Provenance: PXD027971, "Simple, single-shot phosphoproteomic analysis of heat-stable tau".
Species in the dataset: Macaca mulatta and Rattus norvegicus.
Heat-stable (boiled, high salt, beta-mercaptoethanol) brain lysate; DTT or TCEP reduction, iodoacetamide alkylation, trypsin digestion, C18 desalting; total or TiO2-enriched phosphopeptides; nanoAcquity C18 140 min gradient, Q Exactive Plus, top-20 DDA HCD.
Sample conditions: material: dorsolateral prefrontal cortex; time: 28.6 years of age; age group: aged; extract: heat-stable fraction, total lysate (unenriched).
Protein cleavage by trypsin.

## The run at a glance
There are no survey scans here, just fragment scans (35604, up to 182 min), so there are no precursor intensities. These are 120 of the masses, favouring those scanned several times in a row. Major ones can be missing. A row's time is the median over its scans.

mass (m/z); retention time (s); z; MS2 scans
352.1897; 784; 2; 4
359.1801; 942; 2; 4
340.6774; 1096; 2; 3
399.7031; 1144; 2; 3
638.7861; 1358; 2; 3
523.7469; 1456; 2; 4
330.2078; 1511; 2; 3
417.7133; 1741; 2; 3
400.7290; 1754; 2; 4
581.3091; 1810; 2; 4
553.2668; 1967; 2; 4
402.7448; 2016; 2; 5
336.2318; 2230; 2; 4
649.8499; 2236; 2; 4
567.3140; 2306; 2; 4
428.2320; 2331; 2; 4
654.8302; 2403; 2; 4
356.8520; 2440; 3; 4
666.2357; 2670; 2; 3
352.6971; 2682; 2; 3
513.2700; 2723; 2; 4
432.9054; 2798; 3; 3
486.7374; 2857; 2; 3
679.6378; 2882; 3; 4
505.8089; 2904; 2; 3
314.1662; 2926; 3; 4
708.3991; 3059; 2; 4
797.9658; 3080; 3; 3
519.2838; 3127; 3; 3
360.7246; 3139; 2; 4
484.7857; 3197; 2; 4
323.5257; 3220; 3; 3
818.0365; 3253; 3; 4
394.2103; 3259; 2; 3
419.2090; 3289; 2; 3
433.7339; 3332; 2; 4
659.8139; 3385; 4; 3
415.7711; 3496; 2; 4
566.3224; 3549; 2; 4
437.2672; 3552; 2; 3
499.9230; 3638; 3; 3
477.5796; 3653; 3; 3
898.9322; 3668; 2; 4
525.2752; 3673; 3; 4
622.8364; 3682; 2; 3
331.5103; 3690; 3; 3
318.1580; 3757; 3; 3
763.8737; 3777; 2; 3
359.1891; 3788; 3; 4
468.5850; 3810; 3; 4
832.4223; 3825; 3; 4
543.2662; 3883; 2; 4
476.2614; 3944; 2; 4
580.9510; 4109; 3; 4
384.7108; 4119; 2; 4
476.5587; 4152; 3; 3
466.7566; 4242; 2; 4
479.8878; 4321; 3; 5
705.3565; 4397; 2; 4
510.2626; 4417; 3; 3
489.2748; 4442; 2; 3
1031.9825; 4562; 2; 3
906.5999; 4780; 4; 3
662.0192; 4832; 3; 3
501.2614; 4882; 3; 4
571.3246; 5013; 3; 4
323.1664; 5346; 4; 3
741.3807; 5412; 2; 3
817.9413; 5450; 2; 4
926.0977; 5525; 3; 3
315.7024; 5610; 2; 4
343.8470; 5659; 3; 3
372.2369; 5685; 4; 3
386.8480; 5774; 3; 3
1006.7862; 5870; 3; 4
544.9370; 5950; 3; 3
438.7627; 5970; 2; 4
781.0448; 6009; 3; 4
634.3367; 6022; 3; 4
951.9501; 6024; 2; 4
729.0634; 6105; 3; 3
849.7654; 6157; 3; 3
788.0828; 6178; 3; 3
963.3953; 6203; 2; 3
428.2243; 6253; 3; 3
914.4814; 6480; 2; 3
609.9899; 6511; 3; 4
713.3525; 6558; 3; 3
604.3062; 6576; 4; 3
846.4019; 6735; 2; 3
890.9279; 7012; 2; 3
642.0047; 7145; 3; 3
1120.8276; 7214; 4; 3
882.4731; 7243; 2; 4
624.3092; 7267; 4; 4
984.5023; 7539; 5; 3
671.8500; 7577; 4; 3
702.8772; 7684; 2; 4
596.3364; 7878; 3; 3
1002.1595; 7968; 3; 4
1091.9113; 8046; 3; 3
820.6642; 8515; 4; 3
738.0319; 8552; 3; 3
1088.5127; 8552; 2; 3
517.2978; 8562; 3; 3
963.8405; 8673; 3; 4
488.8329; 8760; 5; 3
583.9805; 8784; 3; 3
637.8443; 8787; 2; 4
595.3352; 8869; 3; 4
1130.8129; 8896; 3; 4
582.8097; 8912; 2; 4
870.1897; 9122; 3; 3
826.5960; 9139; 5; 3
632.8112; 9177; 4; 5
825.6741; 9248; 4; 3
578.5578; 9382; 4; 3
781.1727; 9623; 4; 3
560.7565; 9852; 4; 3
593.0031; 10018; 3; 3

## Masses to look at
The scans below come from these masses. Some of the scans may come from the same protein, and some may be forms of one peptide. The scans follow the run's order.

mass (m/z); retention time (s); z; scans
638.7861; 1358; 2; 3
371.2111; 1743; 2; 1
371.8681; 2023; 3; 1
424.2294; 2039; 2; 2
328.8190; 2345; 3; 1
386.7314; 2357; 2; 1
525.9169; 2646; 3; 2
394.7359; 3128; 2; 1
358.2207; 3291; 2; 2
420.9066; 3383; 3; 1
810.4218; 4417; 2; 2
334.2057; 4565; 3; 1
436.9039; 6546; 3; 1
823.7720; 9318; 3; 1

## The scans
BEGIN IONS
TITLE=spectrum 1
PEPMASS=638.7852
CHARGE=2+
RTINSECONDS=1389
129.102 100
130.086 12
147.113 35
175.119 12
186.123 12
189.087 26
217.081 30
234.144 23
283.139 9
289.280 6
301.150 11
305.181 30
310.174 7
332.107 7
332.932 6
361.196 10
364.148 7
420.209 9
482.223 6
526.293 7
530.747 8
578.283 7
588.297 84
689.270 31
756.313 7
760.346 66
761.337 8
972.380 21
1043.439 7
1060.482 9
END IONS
Candidate: SEN(deam)GKGDPADASK
Reliability: 0.99
Ion assignments: y1 = 147.113, y2 = 234.144, y3 = 305.181, y4 = 420.209, y6 = 588.297, y8 = 760.346, y11 = 1060.482, y11++ = 530.747, b2 = 217.081, b3 = 332.107, b7 = 689.270, b10 = 972.380, y1-H2O = 129.102, y1-NH3 = 130.086, a2 = 189.087, GK internal = 186.123, N(deam)GK internal = 301.150

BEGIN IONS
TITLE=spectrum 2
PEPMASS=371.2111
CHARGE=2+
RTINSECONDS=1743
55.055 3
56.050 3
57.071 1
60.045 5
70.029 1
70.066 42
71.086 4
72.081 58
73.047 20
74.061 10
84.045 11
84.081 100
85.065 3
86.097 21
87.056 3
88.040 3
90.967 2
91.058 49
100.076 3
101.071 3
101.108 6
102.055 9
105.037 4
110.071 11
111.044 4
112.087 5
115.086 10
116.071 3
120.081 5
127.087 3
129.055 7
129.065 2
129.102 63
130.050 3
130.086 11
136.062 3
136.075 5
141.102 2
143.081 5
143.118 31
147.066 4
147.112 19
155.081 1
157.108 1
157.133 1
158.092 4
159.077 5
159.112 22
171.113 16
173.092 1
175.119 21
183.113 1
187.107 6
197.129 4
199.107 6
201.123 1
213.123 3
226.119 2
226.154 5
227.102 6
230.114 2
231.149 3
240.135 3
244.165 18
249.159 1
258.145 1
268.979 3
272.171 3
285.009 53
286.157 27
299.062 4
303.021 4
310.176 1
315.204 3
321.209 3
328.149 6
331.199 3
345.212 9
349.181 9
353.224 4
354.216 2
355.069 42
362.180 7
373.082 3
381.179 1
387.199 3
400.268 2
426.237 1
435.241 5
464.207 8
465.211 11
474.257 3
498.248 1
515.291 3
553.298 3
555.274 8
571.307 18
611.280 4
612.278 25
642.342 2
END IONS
Candidate: VAPETPK
Reliability: 0.99
Ion assignments: y1 = 147.112, y2 = 244.165, y3 = 345.212, y4 = 474.257, y5 = 571.307, y5++ = 286.157, y6 = 642.342, b2 = 171.113, b5 = 498.248, y1-H2O = 129.102, y1-NH3 = 130.086, y2-H2O = 226.154, y5-H2O = 553.298, a2 = 143.118, PET internal = 328.149, P immonium = 70.066, V immonium = 72.081, T immonium = 74.061, E-H2O immonium = 84.045, K-NH3 immonium = 84.081, K immonium = 101.108, E immonium = 102.055

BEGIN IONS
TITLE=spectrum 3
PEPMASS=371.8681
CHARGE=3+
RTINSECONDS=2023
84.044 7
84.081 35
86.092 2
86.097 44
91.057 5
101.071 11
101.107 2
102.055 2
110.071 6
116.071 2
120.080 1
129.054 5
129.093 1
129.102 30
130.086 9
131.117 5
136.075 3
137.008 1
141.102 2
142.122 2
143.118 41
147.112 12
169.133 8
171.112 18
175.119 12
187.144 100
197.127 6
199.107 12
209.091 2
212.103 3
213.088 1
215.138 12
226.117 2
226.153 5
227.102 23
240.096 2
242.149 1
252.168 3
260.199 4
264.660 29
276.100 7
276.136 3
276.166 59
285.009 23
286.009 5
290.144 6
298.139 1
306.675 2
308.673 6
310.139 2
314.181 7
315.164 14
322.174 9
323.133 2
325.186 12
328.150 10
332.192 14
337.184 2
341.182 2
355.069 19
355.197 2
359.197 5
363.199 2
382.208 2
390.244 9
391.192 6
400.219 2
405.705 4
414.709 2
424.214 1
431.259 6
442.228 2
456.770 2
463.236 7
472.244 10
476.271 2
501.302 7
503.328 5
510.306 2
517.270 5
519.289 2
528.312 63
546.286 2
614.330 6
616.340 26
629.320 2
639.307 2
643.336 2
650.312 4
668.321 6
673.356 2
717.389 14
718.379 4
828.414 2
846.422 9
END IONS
Compared with scan 2, the neutral mass is about 372.17 Da heavier. The peaks in common include scan 2's b2. Moved by the same mass, divided by the ion's charge: that scan's y1 to 519.289 (y4 here), y2 to 616.340 (y5 here), y3 to 717.389 (y6 here), y4 to 846.422 (y7 here), y5++ to 472.244 (y8++ here).
Candidate: VAPETPKDTR
Reliability: 0.99
Ion assignments: y1 = 175.119, y2 = 276.166, y3 = 391.192, y4 = 519.289, y5 = 616.340, y5++ = 308.673, y6 = 717.389, y6++ = 359.197, y7 = 846.422, y8++ = 472.244, y8+++ = 315.164, b2 = 171.112, y7-H2O = 828.414, y7-H2O++ = 414.709, y8-H2O++ = 463.236, a2 = 143.118, APE internal = 298.139, PET-H2O internal = 310.139, PET internal = 328.150, PKD internal = 341.182, TPKD internal = 442.228, PETPKD internal = 668.321, E-H2O immonium = 84.044, K-NH3 immonium = 84.081, K immonium = 101.107, E immonium = 102.055

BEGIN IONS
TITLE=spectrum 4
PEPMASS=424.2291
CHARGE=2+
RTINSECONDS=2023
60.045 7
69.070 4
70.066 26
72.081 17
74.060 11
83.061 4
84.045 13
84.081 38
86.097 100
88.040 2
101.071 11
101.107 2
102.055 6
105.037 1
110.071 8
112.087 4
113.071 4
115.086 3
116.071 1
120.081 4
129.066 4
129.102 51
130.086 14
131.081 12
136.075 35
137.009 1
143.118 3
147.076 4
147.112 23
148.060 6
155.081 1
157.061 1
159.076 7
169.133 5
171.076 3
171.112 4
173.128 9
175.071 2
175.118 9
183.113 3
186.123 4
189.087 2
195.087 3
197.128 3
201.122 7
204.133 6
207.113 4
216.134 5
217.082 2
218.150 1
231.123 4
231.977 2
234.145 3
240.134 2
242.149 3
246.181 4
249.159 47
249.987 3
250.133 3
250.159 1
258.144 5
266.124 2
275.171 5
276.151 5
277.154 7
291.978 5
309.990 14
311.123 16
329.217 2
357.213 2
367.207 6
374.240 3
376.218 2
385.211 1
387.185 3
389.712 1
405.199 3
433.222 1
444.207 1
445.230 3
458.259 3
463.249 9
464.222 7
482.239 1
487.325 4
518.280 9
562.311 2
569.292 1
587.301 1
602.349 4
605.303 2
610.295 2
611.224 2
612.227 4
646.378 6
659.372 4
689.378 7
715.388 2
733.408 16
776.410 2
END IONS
Candidate: ASSDIQVK
Reliability: 0.99
Ion assignments: y1 = 147.112, y2 = 246.181, y3 = 374.240, y4 = 487.325, y5 = 602.349, y6 = 689.378, y7 = 776.410, b2 = 159.076, y1-H2O = 129.102, y1-NH3 = 130.086, y3-NH3 = 357.213, a2 = 131.081, SDIQ internal = 444.207, S immonium = 60.045, V immonium = 72.081, Q-NH3 immonium = 84.045, K-NH3 immonium = 84.081, L/I immonium = 86.097, D immonium = 88.040, Q immonium = 101.071, K immonium = 101.107
Probable co-eluting peptide: TDKHQPVSTAGK/3 at m/z 423.56, with y2 = 204.133, b2 = 217.082, y3 = 275.171, y4 = 376.218, y5 = 463.249, b5 = 610.295, y7 = 659.372

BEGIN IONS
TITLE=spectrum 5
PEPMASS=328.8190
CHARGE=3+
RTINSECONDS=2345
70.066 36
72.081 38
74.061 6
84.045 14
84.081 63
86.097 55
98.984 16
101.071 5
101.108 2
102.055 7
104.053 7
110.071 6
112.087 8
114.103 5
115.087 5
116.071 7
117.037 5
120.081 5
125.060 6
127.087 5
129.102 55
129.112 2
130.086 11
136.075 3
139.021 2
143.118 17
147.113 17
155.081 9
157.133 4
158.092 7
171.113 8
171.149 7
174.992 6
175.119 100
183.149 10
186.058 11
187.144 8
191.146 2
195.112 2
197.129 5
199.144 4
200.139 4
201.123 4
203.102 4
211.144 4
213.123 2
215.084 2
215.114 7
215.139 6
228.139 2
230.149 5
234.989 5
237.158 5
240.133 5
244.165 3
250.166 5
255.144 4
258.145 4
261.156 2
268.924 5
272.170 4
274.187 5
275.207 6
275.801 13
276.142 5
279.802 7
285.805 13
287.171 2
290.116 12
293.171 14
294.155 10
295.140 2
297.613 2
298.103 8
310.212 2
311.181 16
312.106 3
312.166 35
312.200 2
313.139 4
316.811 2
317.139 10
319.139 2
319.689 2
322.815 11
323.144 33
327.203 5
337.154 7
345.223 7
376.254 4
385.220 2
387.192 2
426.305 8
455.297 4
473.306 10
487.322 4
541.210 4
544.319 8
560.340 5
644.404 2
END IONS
Candidate: unassigned

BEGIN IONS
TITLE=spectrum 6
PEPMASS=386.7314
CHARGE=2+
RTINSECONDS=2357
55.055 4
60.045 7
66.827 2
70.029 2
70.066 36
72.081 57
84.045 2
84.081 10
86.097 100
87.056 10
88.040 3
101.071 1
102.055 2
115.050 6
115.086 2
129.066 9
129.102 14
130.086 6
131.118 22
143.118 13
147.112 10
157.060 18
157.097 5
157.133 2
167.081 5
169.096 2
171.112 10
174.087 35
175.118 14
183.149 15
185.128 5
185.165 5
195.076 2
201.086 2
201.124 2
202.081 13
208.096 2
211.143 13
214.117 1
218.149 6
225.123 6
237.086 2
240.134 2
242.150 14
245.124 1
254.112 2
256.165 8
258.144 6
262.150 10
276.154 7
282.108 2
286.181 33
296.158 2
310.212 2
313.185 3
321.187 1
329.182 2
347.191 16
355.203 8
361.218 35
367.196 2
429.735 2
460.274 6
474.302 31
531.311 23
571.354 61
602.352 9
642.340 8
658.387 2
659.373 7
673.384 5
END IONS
Candidate: LQAIAEK
Reliability: 0.80
Alternatives: VAAALEAK (0.10)
The fragments do not clearly separate these candidates.
Ion assignments (top candidate): y1 = 147.112, y2 = 276.154, y3 = 347.191, y4 = 460.274, y5 = 531.311, y6 = 659.373, b2 = 242.150, b3 = 313.185, y1-H2O = 129.102, y1-NH3 = 130.086, y2-H2O = 258.144, y3-H2O = 329.182, y6-NH3 = 642.340, y6-H2O++ = 321.187, b2-NH3 = 225.123, b3-NH3 = 296.158, AIA internal = 256.165, E-H2O immonium = 84.045, K-NH3 immonium = 84.081, L/I immonium = 86.097, Q immonium = 101.071, E immonium = 102.055
Probable co-eluting peptide: NSPLVSR/2 at m/z 386.72, with y1 = 175.118, b2 = 202.081, y2 = 262.150, y3 = 361.218, y4 = 474.302, y5 = 571.354, y6 = 658.387

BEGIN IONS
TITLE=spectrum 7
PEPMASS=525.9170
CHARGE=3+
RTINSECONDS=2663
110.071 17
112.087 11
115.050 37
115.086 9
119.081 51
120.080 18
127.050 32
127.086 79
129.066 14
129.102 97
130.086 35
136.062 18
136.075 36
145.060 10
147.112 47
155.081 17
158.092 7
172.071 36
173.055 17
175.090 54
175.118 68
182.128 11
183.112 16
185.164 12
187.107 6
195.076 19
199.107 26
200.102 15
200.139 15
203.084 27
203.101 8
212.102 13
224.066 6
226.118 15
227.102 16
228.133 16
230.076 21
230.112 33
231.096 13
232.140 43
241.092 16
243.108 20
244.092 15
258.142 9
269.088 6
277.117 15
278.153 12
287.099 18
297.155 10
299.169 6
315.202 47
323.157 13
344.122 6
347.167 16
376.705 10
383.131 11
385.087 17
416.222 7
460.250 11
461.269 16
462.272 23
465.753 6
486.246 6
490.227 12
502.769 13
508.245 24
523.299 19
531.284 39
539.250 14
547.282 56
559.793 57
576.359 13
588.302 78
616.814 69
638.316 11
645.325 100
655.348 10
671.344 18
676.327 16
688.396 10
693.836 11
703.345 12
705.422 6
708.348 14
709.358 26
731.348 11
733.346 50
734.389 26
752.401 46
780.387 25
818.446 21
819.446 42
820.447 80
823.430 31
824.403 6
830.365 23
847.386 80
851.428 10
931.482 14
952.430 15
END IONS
Candidate: GGGDGGGGGGGRPNPGPPR
Reliability: 0.99
Ion assignments: y1 = 175.118, y5 = 523.299, y7 = 734.389, y10++ = 502.769, y11++ = 531.284, y12++ = 559.793, y13++ = 588.302, y14++ = 616.814, y15++ = 645.325, y17++ = 731.348, b2 = 115.050, b3 = 172.071, b4 = 287.099, b5 = 344.122, y1-NH3 = 158.092, y9-NH3++ = 465.753, y16-H2O++ = 693.836, b4-H2O = 269.088, b6-H2O = 383.131, GGD internal = 230.076, R-NH3 immonium = 112.087

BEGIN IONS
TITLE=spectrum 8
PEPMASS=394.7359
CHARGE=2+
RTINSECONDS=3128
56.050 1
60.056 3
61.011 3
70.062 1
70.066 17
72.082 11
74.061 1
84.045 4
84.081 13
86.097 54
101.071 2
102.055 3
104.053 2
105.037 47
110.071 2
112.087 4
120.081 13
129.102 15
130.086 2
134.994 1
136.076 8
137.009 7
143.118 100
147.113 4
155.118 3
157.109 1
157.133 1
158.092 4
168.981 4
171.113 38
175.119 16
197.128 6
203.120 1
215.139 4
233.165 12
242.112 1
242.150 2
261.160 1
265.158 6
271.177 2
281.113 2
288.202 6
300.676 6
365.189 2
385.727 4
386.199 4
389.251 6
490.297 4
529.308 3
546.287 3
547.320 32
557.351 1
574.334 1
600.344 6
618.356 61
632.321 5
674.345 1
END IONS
Candidate: GLAGTTIR
Reliability: 0.99
Ion assignments: y1 = 175.119, y2 = 288.202, y3 = 389.251, y4 = 490.297, y5 = 547.320, y6 = 618.356, b2 = 171.113, b3 = 242.150, y1-H2O = 157.109, y1-NH3 = 158.092, y2-NH3 = 271.177, y5-H2O = 529.308, y5-H2O++ = 265.158, y6-H2O = 600.344, y6-H2O++ = 300.676, a2 = 143.118, precursor-H2O++ = 385.727, TI-H2O internal = 197.128, TI internal = 215.139, T immonium = 74.061, L/I immonium = 86.097, R-NH3 immonium = 112.087

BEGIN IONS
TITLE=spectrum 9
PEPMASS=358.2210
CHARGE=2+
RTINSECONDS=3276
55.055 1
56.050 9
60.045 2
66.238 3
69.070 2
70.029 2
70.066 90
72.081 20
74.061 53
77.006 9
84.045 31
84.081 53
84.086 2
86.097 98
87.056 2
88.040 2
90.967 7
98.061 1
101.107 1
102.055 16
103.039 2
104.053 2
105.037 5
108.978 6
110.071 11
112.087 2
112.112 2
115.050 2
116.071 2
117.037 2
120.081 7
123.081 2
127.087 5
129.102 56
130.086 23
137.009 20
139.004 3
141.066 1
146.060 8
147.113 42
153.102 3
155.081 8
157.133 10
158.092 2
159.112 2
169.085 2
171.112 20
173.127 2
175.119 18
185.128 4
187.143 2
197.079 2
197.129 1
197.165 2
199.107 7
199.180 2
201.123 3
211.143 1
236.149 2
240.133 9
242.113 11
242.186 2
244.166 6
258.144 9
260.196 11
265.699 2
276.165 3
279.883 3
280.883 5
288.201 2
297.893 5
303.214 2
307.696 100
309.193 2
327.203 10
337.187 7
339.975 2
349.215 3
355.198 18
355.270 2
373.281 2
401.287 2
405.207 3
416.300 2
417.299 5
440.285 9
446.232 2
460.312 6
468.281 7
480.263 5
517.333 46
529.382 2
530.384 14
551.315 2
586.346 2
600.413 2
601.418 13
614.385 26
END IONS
Candidate: TPGSLLK
Reliability: 0.99
Ion assignments: y1 = 147.113, y2 = 260.196, y3 = 373.281, y4 = 460.312, y5 = 517.333, y6 = 614.385, y6++ = 307.696, b2 = 199.107, y1-H2O = 129.102, y1-NH3 = 130.086, y2-H2O = 242.186, y3-H2O = 355.270, b6-H2O = 551.315, a1 = 74.061, a2 = 171.112, precursor-H2O++ = 349.215, PG-CO internal = 127.087, PG internal = 155.081, SL-CO internal = 173.127, SL internal = 201.123, GSL-H2O internal = 240.133, PGS internal = 242.113, GSL internal = 258.144, PGSL internal = 355.198, PGSLL internal = 468.281, S immonium = 60.045, P immonium = 70.066, K-NH3 immonium = 84.081, L/I immonium = 86.097, K immonium = 101.107

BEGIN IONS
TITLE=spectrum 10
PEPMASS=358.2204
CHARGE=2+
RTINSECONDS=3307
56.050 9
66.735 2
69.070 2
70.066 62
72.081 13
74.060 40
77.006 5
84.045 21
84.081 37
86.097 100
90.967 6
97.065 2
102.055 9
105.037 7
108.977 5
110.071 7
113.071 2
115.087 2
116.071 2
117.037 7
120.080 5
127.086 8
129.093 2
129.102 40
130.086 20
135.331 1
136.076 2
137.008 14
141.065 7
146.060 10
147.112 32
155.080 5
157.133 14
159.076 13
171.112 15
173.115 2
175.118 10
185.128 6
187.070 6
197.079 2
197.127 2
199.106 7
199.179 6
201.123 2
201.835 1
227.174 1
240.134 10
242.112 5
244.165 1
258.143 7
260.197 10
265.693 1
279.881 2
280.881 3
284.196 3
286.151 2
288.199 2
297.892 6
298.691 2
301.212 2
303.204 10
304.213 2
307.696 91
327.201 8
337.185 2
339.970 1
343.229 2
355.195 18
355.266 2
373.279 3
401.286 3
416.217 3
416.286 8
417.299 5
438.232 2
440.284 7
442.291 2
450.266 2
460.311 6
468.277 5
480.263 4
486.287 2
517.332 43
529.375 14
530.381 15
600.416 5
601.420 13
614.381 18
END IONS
Same precursor as scan 9. The peaks in common include scan 9's b2, y1, y2, y3, y4, y5, y6 and y6++.
Candidate: TPGSLLK
Reliability: 0.99
Ion assignments: y1 = 147.112, y2 = 260.197, y3 = 373.279, y4 = 460.311, y5 = 517.332, y6 = 614.381, y6++ = 307.696, b2 = 199.106, y1-H2O = 129.102, y1-NH3 = 130.086, y3-H2O = 355.266, y6-H2O++ = 298.691, b5-H2O = 438.232, a1 = 74.060, a2 = 171.112, PG-CO internal = 127.086, PG internal = 155.080, LL-CO internal = 199.179, SL internal = 201.123, LL internal = 227.174, GSL-H2O internal = 240.134, PGS internal = 242.112, GSL internal = 258.143, PGSL internal = 355.195, PGSLL internal = 468.277, P immonium = 70.066, K-NH3 immonium = 84.081, L/I immonium = 86.097

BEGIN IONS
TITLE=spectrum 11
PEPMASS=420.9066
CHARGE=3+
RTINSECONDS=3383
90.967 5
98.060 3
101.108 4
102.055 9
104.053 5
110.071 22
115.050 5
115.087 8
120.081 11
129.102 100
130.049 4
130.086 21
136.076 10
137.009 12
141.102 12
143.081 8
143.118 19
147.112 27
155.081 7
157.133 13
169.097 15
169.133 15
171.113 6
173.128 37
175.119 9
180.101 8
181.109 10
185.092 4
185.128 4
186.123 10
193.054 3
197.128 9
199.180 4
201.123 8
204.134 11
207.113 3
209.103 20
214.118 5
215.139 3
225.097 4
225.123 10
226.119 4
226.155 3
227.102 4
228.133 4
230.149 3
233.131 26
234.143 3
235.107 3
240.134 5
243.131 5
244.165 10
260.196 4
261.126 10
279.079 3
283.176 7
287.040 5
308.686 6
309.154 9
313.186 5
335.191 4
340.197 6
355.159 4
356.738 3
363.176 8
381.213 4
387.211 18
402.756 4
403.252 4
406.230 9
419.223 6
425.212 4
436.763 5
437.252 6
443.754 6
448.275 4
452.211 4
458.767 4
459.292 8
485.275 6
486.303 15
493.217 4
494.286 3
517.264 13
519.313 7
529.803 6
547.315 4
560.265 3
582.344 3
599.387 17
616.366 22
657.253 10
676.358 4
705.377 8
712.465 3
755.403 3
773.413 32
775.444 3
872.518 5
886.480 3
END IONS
Candidate: HAPGPGKPALSTK
Reliability: 0.99
Ion assignments: y1 = 147.112, y3 = 335.191, y4 = 448.275, y5 = 519.313, y6 = 616.366, y6++ = 308.686, b2 = 209.103, b4 = 363.176, y1-H2O = 129.102, y1-NH3 = 130.086, y2-H2O = 230.149, a2 = 181.109, K immonium = 101.108, H immonium = 110.071
Probable co-eluting peptide: GGIM(ox)LPEKSQGK/3 at m/z 420.89, with b2 = 115.050, y2 = 204.134, b3 = 228.133, y4 = 419.223, y5 = 547.315, y6 = 676.358, y7 = 773.413

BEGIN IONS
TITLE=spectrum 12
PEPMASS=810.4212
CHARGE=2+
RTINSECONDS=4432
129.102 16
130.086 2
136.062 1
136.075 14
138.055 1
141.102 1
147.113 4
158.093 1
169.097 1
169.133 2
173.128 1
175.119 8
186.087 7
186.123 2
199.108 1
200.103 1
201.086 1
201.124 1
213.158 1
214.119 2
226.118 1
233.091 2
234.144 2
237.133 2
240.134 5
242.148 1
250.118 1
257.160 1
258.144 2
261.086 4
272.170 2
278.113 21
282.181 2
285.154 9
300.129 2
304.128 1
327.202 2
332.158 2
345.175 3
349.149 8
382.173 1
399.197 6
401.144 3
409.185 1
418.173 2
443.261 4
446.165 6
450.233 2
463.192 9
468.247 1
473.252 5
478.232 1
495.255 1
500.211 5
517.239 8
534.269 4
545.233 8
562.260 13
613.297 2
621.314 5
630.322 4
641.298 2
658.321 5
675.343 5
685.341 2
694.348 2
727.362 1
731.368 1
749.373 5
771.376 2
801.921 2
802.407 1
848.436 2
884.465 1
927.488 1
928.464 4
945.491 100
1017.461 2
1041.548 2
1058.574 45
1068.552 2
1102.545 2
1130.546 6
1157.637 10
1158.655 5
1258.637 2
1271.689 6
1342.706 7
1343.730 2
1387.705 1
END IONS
Candidate: YNANVLPVQC(cam)TGKR
Reliability: 0.99
Ion assignments: y1 = 175.119, y5 = 621.314, y6 = 749.373, y7 = 848.436, y8 = 945.491, y8++ = 473.252, y9 = 1058.574, y10 = 1157.637, y11 = 1271.689, b2 = 278.113, b3 = 349.149, b4 = 463.192, b5 = 562.260, b6 = 675.343, y1-NH3 = 158.093, y6-H2O = 731.368, y8-H2O = 927.488, y8-NH3 = 928.464, y9-NH3 = 1041.548, b2-NH3 = 261.086, b4-NH3 = 446.165, b5-NH3 = 545.233, b6-NH3 = 658.321, a2 = 250.118, a5 = 534.269, NA internal = 186.087, GK internal = 186.123, VL internal = 213.158, NV internal = 214.119, ANV internal = 285.154, NAN internal = 300.129, NVL internal = 327.202, NANV internal = 399.197, Y immonium = 136.075

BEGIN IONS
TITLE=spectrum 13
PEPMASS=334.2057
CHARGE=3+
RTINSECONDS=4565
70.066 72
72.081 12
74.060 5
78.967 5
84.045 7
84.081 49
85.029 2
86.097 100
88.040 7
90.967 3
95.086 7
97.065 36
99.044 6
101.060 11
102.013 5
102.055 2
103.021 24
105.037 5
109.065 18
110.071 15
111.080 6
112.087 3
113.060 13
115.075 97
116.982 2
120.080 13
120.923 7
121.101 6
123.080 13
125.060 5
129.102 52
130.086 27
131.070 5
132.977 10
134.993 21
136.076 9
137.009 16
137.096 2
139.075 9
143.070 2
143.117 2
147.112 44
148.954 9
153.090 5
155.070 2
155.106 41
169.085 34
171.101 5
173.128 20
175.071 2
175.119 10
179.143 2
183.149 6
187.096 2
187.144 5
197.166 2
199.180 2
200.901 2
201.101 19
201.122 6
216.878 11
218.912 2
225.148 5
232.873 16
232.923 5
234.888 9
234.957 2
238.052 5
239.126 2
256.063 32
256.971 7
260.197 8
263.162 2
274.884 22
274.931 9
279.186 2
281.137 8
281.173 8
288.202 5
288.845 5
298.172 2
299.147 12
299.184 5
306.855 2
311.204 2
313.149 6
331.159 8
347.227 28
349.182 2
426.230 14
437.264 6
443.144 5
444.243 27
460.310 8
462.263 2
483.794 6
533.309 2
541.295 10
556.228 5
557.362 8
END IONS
Candidate: DSKIPISIK
Reliability: 0.99
Ion assignments: y1 = 147.112, y1++ = 74.060, y2 = 260.197, y3 = 347.227, y4 = 460.310, y5 = 557.362, y5++ = 279.186, b3 = 331.159, b4 = 444.243, b5 = 541.295, y1-H2O = 129.102, y1-NH3 = 130.086, b3-H2O = 313.149, b4-H2O = 426.230, a1 = 88.040, a2 = 175.071, PIS internal = 298.172, P immonium = 70.066, K-NH3 immonium = 84.081, L/I immonium = 86.097

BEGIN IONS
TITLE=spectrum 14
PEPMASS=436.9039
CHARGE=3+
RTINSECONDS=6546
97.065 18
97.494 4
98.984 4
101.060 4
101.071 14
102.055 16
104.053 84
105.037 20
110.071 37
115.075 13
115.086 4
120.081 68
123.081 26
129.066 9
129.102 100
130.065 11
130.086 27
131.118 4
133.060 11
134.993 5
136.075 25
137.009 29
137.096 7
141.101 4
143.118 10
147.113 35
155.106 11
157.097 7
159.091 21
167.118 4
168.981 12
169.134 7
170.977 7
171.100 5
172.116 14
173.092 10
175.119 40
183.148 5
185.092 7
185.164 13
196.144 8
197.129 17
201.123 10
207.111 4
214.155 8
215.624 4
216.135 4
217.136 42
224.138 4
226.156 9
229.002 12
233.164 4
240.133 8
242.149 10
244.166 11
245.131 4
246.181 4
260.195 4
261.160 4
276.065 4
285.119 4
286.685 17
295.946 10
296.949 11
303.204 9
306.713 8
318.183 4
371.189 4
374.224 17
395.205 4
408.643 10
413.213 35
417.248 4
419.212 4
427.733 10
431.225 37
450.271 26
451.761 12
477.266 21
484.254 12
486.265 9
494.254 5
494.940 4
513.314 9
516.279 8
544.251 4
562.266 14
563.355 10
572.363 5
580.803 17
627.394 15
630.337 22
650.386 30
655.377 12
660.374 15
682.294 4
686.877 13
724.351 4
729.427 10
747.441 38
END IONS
Candidate: KSGGTMPSIFGVK
Reliability: 0.99
Ion assignments: y1 = 147.113, y2 = 246.181, y3 = 303.204, y4 = 450.271, y5 = 563.355, y6 = 650.386, y7 = 747.441, y7++ = 374.224, b2 = 216.135, b5 = 431.225, b6 = 562.266, y1-H2O = 129.102, y1-NH3 = 130.086, y7-H2O = 729.427, b5-H2O = 413.213, b5-H2O++ = 207.111, b6-H2O = 544.251, IFG internal = 318.183, IFGV internal = 417.248, M immonium = 104.053, F immonium = 120.081

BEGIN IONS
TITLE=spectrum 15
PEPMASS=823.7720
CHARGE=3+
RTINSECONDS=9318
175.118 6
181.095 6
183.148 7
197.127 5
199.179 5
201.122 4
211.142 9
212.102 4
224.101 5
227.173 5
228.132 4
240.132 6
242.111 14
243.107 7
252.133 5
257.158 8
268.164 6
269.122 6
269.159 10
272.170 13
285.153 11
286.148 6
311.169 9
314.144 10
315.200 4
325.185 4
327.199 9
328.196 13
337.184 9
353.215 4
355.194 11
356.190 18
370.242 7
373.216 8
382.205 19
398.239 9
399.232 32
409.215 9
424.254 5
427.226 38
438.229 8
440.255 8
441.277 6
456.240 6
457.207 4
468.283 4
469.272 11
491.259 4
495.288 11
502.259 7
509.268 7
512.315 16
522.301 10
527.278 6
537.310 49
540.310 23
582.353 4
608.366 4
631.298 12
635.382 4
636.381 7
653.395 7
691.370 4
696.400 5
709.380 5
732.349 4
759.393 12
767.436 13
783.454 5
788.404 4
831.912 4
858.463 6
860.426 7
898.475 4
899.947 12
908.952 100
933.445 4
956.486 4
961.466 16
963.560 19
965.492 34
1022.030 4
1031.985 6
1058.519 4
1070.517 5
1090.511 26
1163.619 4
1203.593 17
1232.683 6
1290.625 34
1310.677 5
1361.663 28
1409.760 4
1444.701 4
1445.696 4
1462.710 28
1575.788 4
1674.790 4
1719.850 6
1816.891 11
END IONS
Candidate: AAGGGLILPGSLTASLECVKEETPR
Reliability: 0.99
Ion assignments: y1 = 175.118, y2 = 272.170, y3 = 373.216, y4 = 502.259, y5 = 631.298, y6 = 759.393, y7 = 858.463, y8 = 961.466, y9 = 1090.511, y10 = 1203.593, y11 = 1290.625, y12 = 1361.663, y13 = 1462.710, y14 = 1575.788, y14++ = 788.404, y15++ = 831.912, y16 = 1719.850, y16++ = 860.426, y17 = 1816.891, y17++ = 908.952, y18++ = 965.492, y19++ = 1022.030, b5 = 314.144, b6 = 427.226, b7 = 540.310, b8 = 653.395, y3-NH3 = 356.190, y13-H2O = 1444.701, y17-H2O++ = 899.947, y18-H2O++ = 956.486, b6-H2O = 409.215, b7-H2O = 522.301, b8-H2O = 635.382, a5 = 286.148, a6 = 399.232, a7 = 512.315, LP-CO internal = 183.148, LI-CO internal = 199.179, SL internal = 201.122, LP internal = 211.142, PGS-H2O internal = 224.101, LI internal = 227.173, GGL internal = 228.132, PGS internal = 242.111, AGGG internal = 243.107, LPG internal = 268.164, GGGL internal = 285.153, LPGS internal = 355.194, PGSLT internal = 456.240, PGSLTA internal = 527.278, y13-H2O isotope = 1445.696

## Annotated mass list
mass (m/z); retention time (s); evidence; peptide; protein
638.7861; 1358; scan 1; SEN(deam)GKGDPADASK; AMER2
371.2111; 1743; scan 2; VAPETPK; AMER2
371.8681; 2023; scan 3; VAPETPKDTR; AMER2
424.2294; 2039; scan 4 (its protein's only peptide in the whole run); ASSDIQVK; Stmn1 (rests on one peptide)
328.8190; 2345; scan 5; unassigned; -
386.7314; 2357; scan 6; LQAIAEK (uncertain); -
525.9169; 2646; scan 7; GGGDGGGGGGGRPNPGPPR; AMER2
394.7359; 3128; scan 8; GLAGTTIR; AMER2
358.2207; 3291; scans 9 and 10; TPGSLLK; AMER2
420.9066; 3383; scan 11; HAPGPGKPALSTK; AMER2
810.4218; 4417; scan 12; YNANVLPVQC(cam)TGKR; Sodium/potassium-transporting ATPase subunit beta (G7MFA0)
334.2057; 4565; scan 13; DSKIPISIK; AMER2
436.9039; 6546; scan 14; KSGGTMPSIFGVK; AMER2
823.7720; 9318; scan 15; AAGGGLILPGSLTASLECVKEETPR; AMER2

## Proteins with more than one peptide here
- Scans 1, 2, 3, 7, 8, 9, 10, 11, 13, 14 and 15: 10 peptides of APC membrane recruitment protein 2 (AMER2, F7HQM9). These scans cover residues 73-85, 123-141, 171-183, 217-241, 278-290, 347-356, 477-492 and 532-539 of its 550 residues.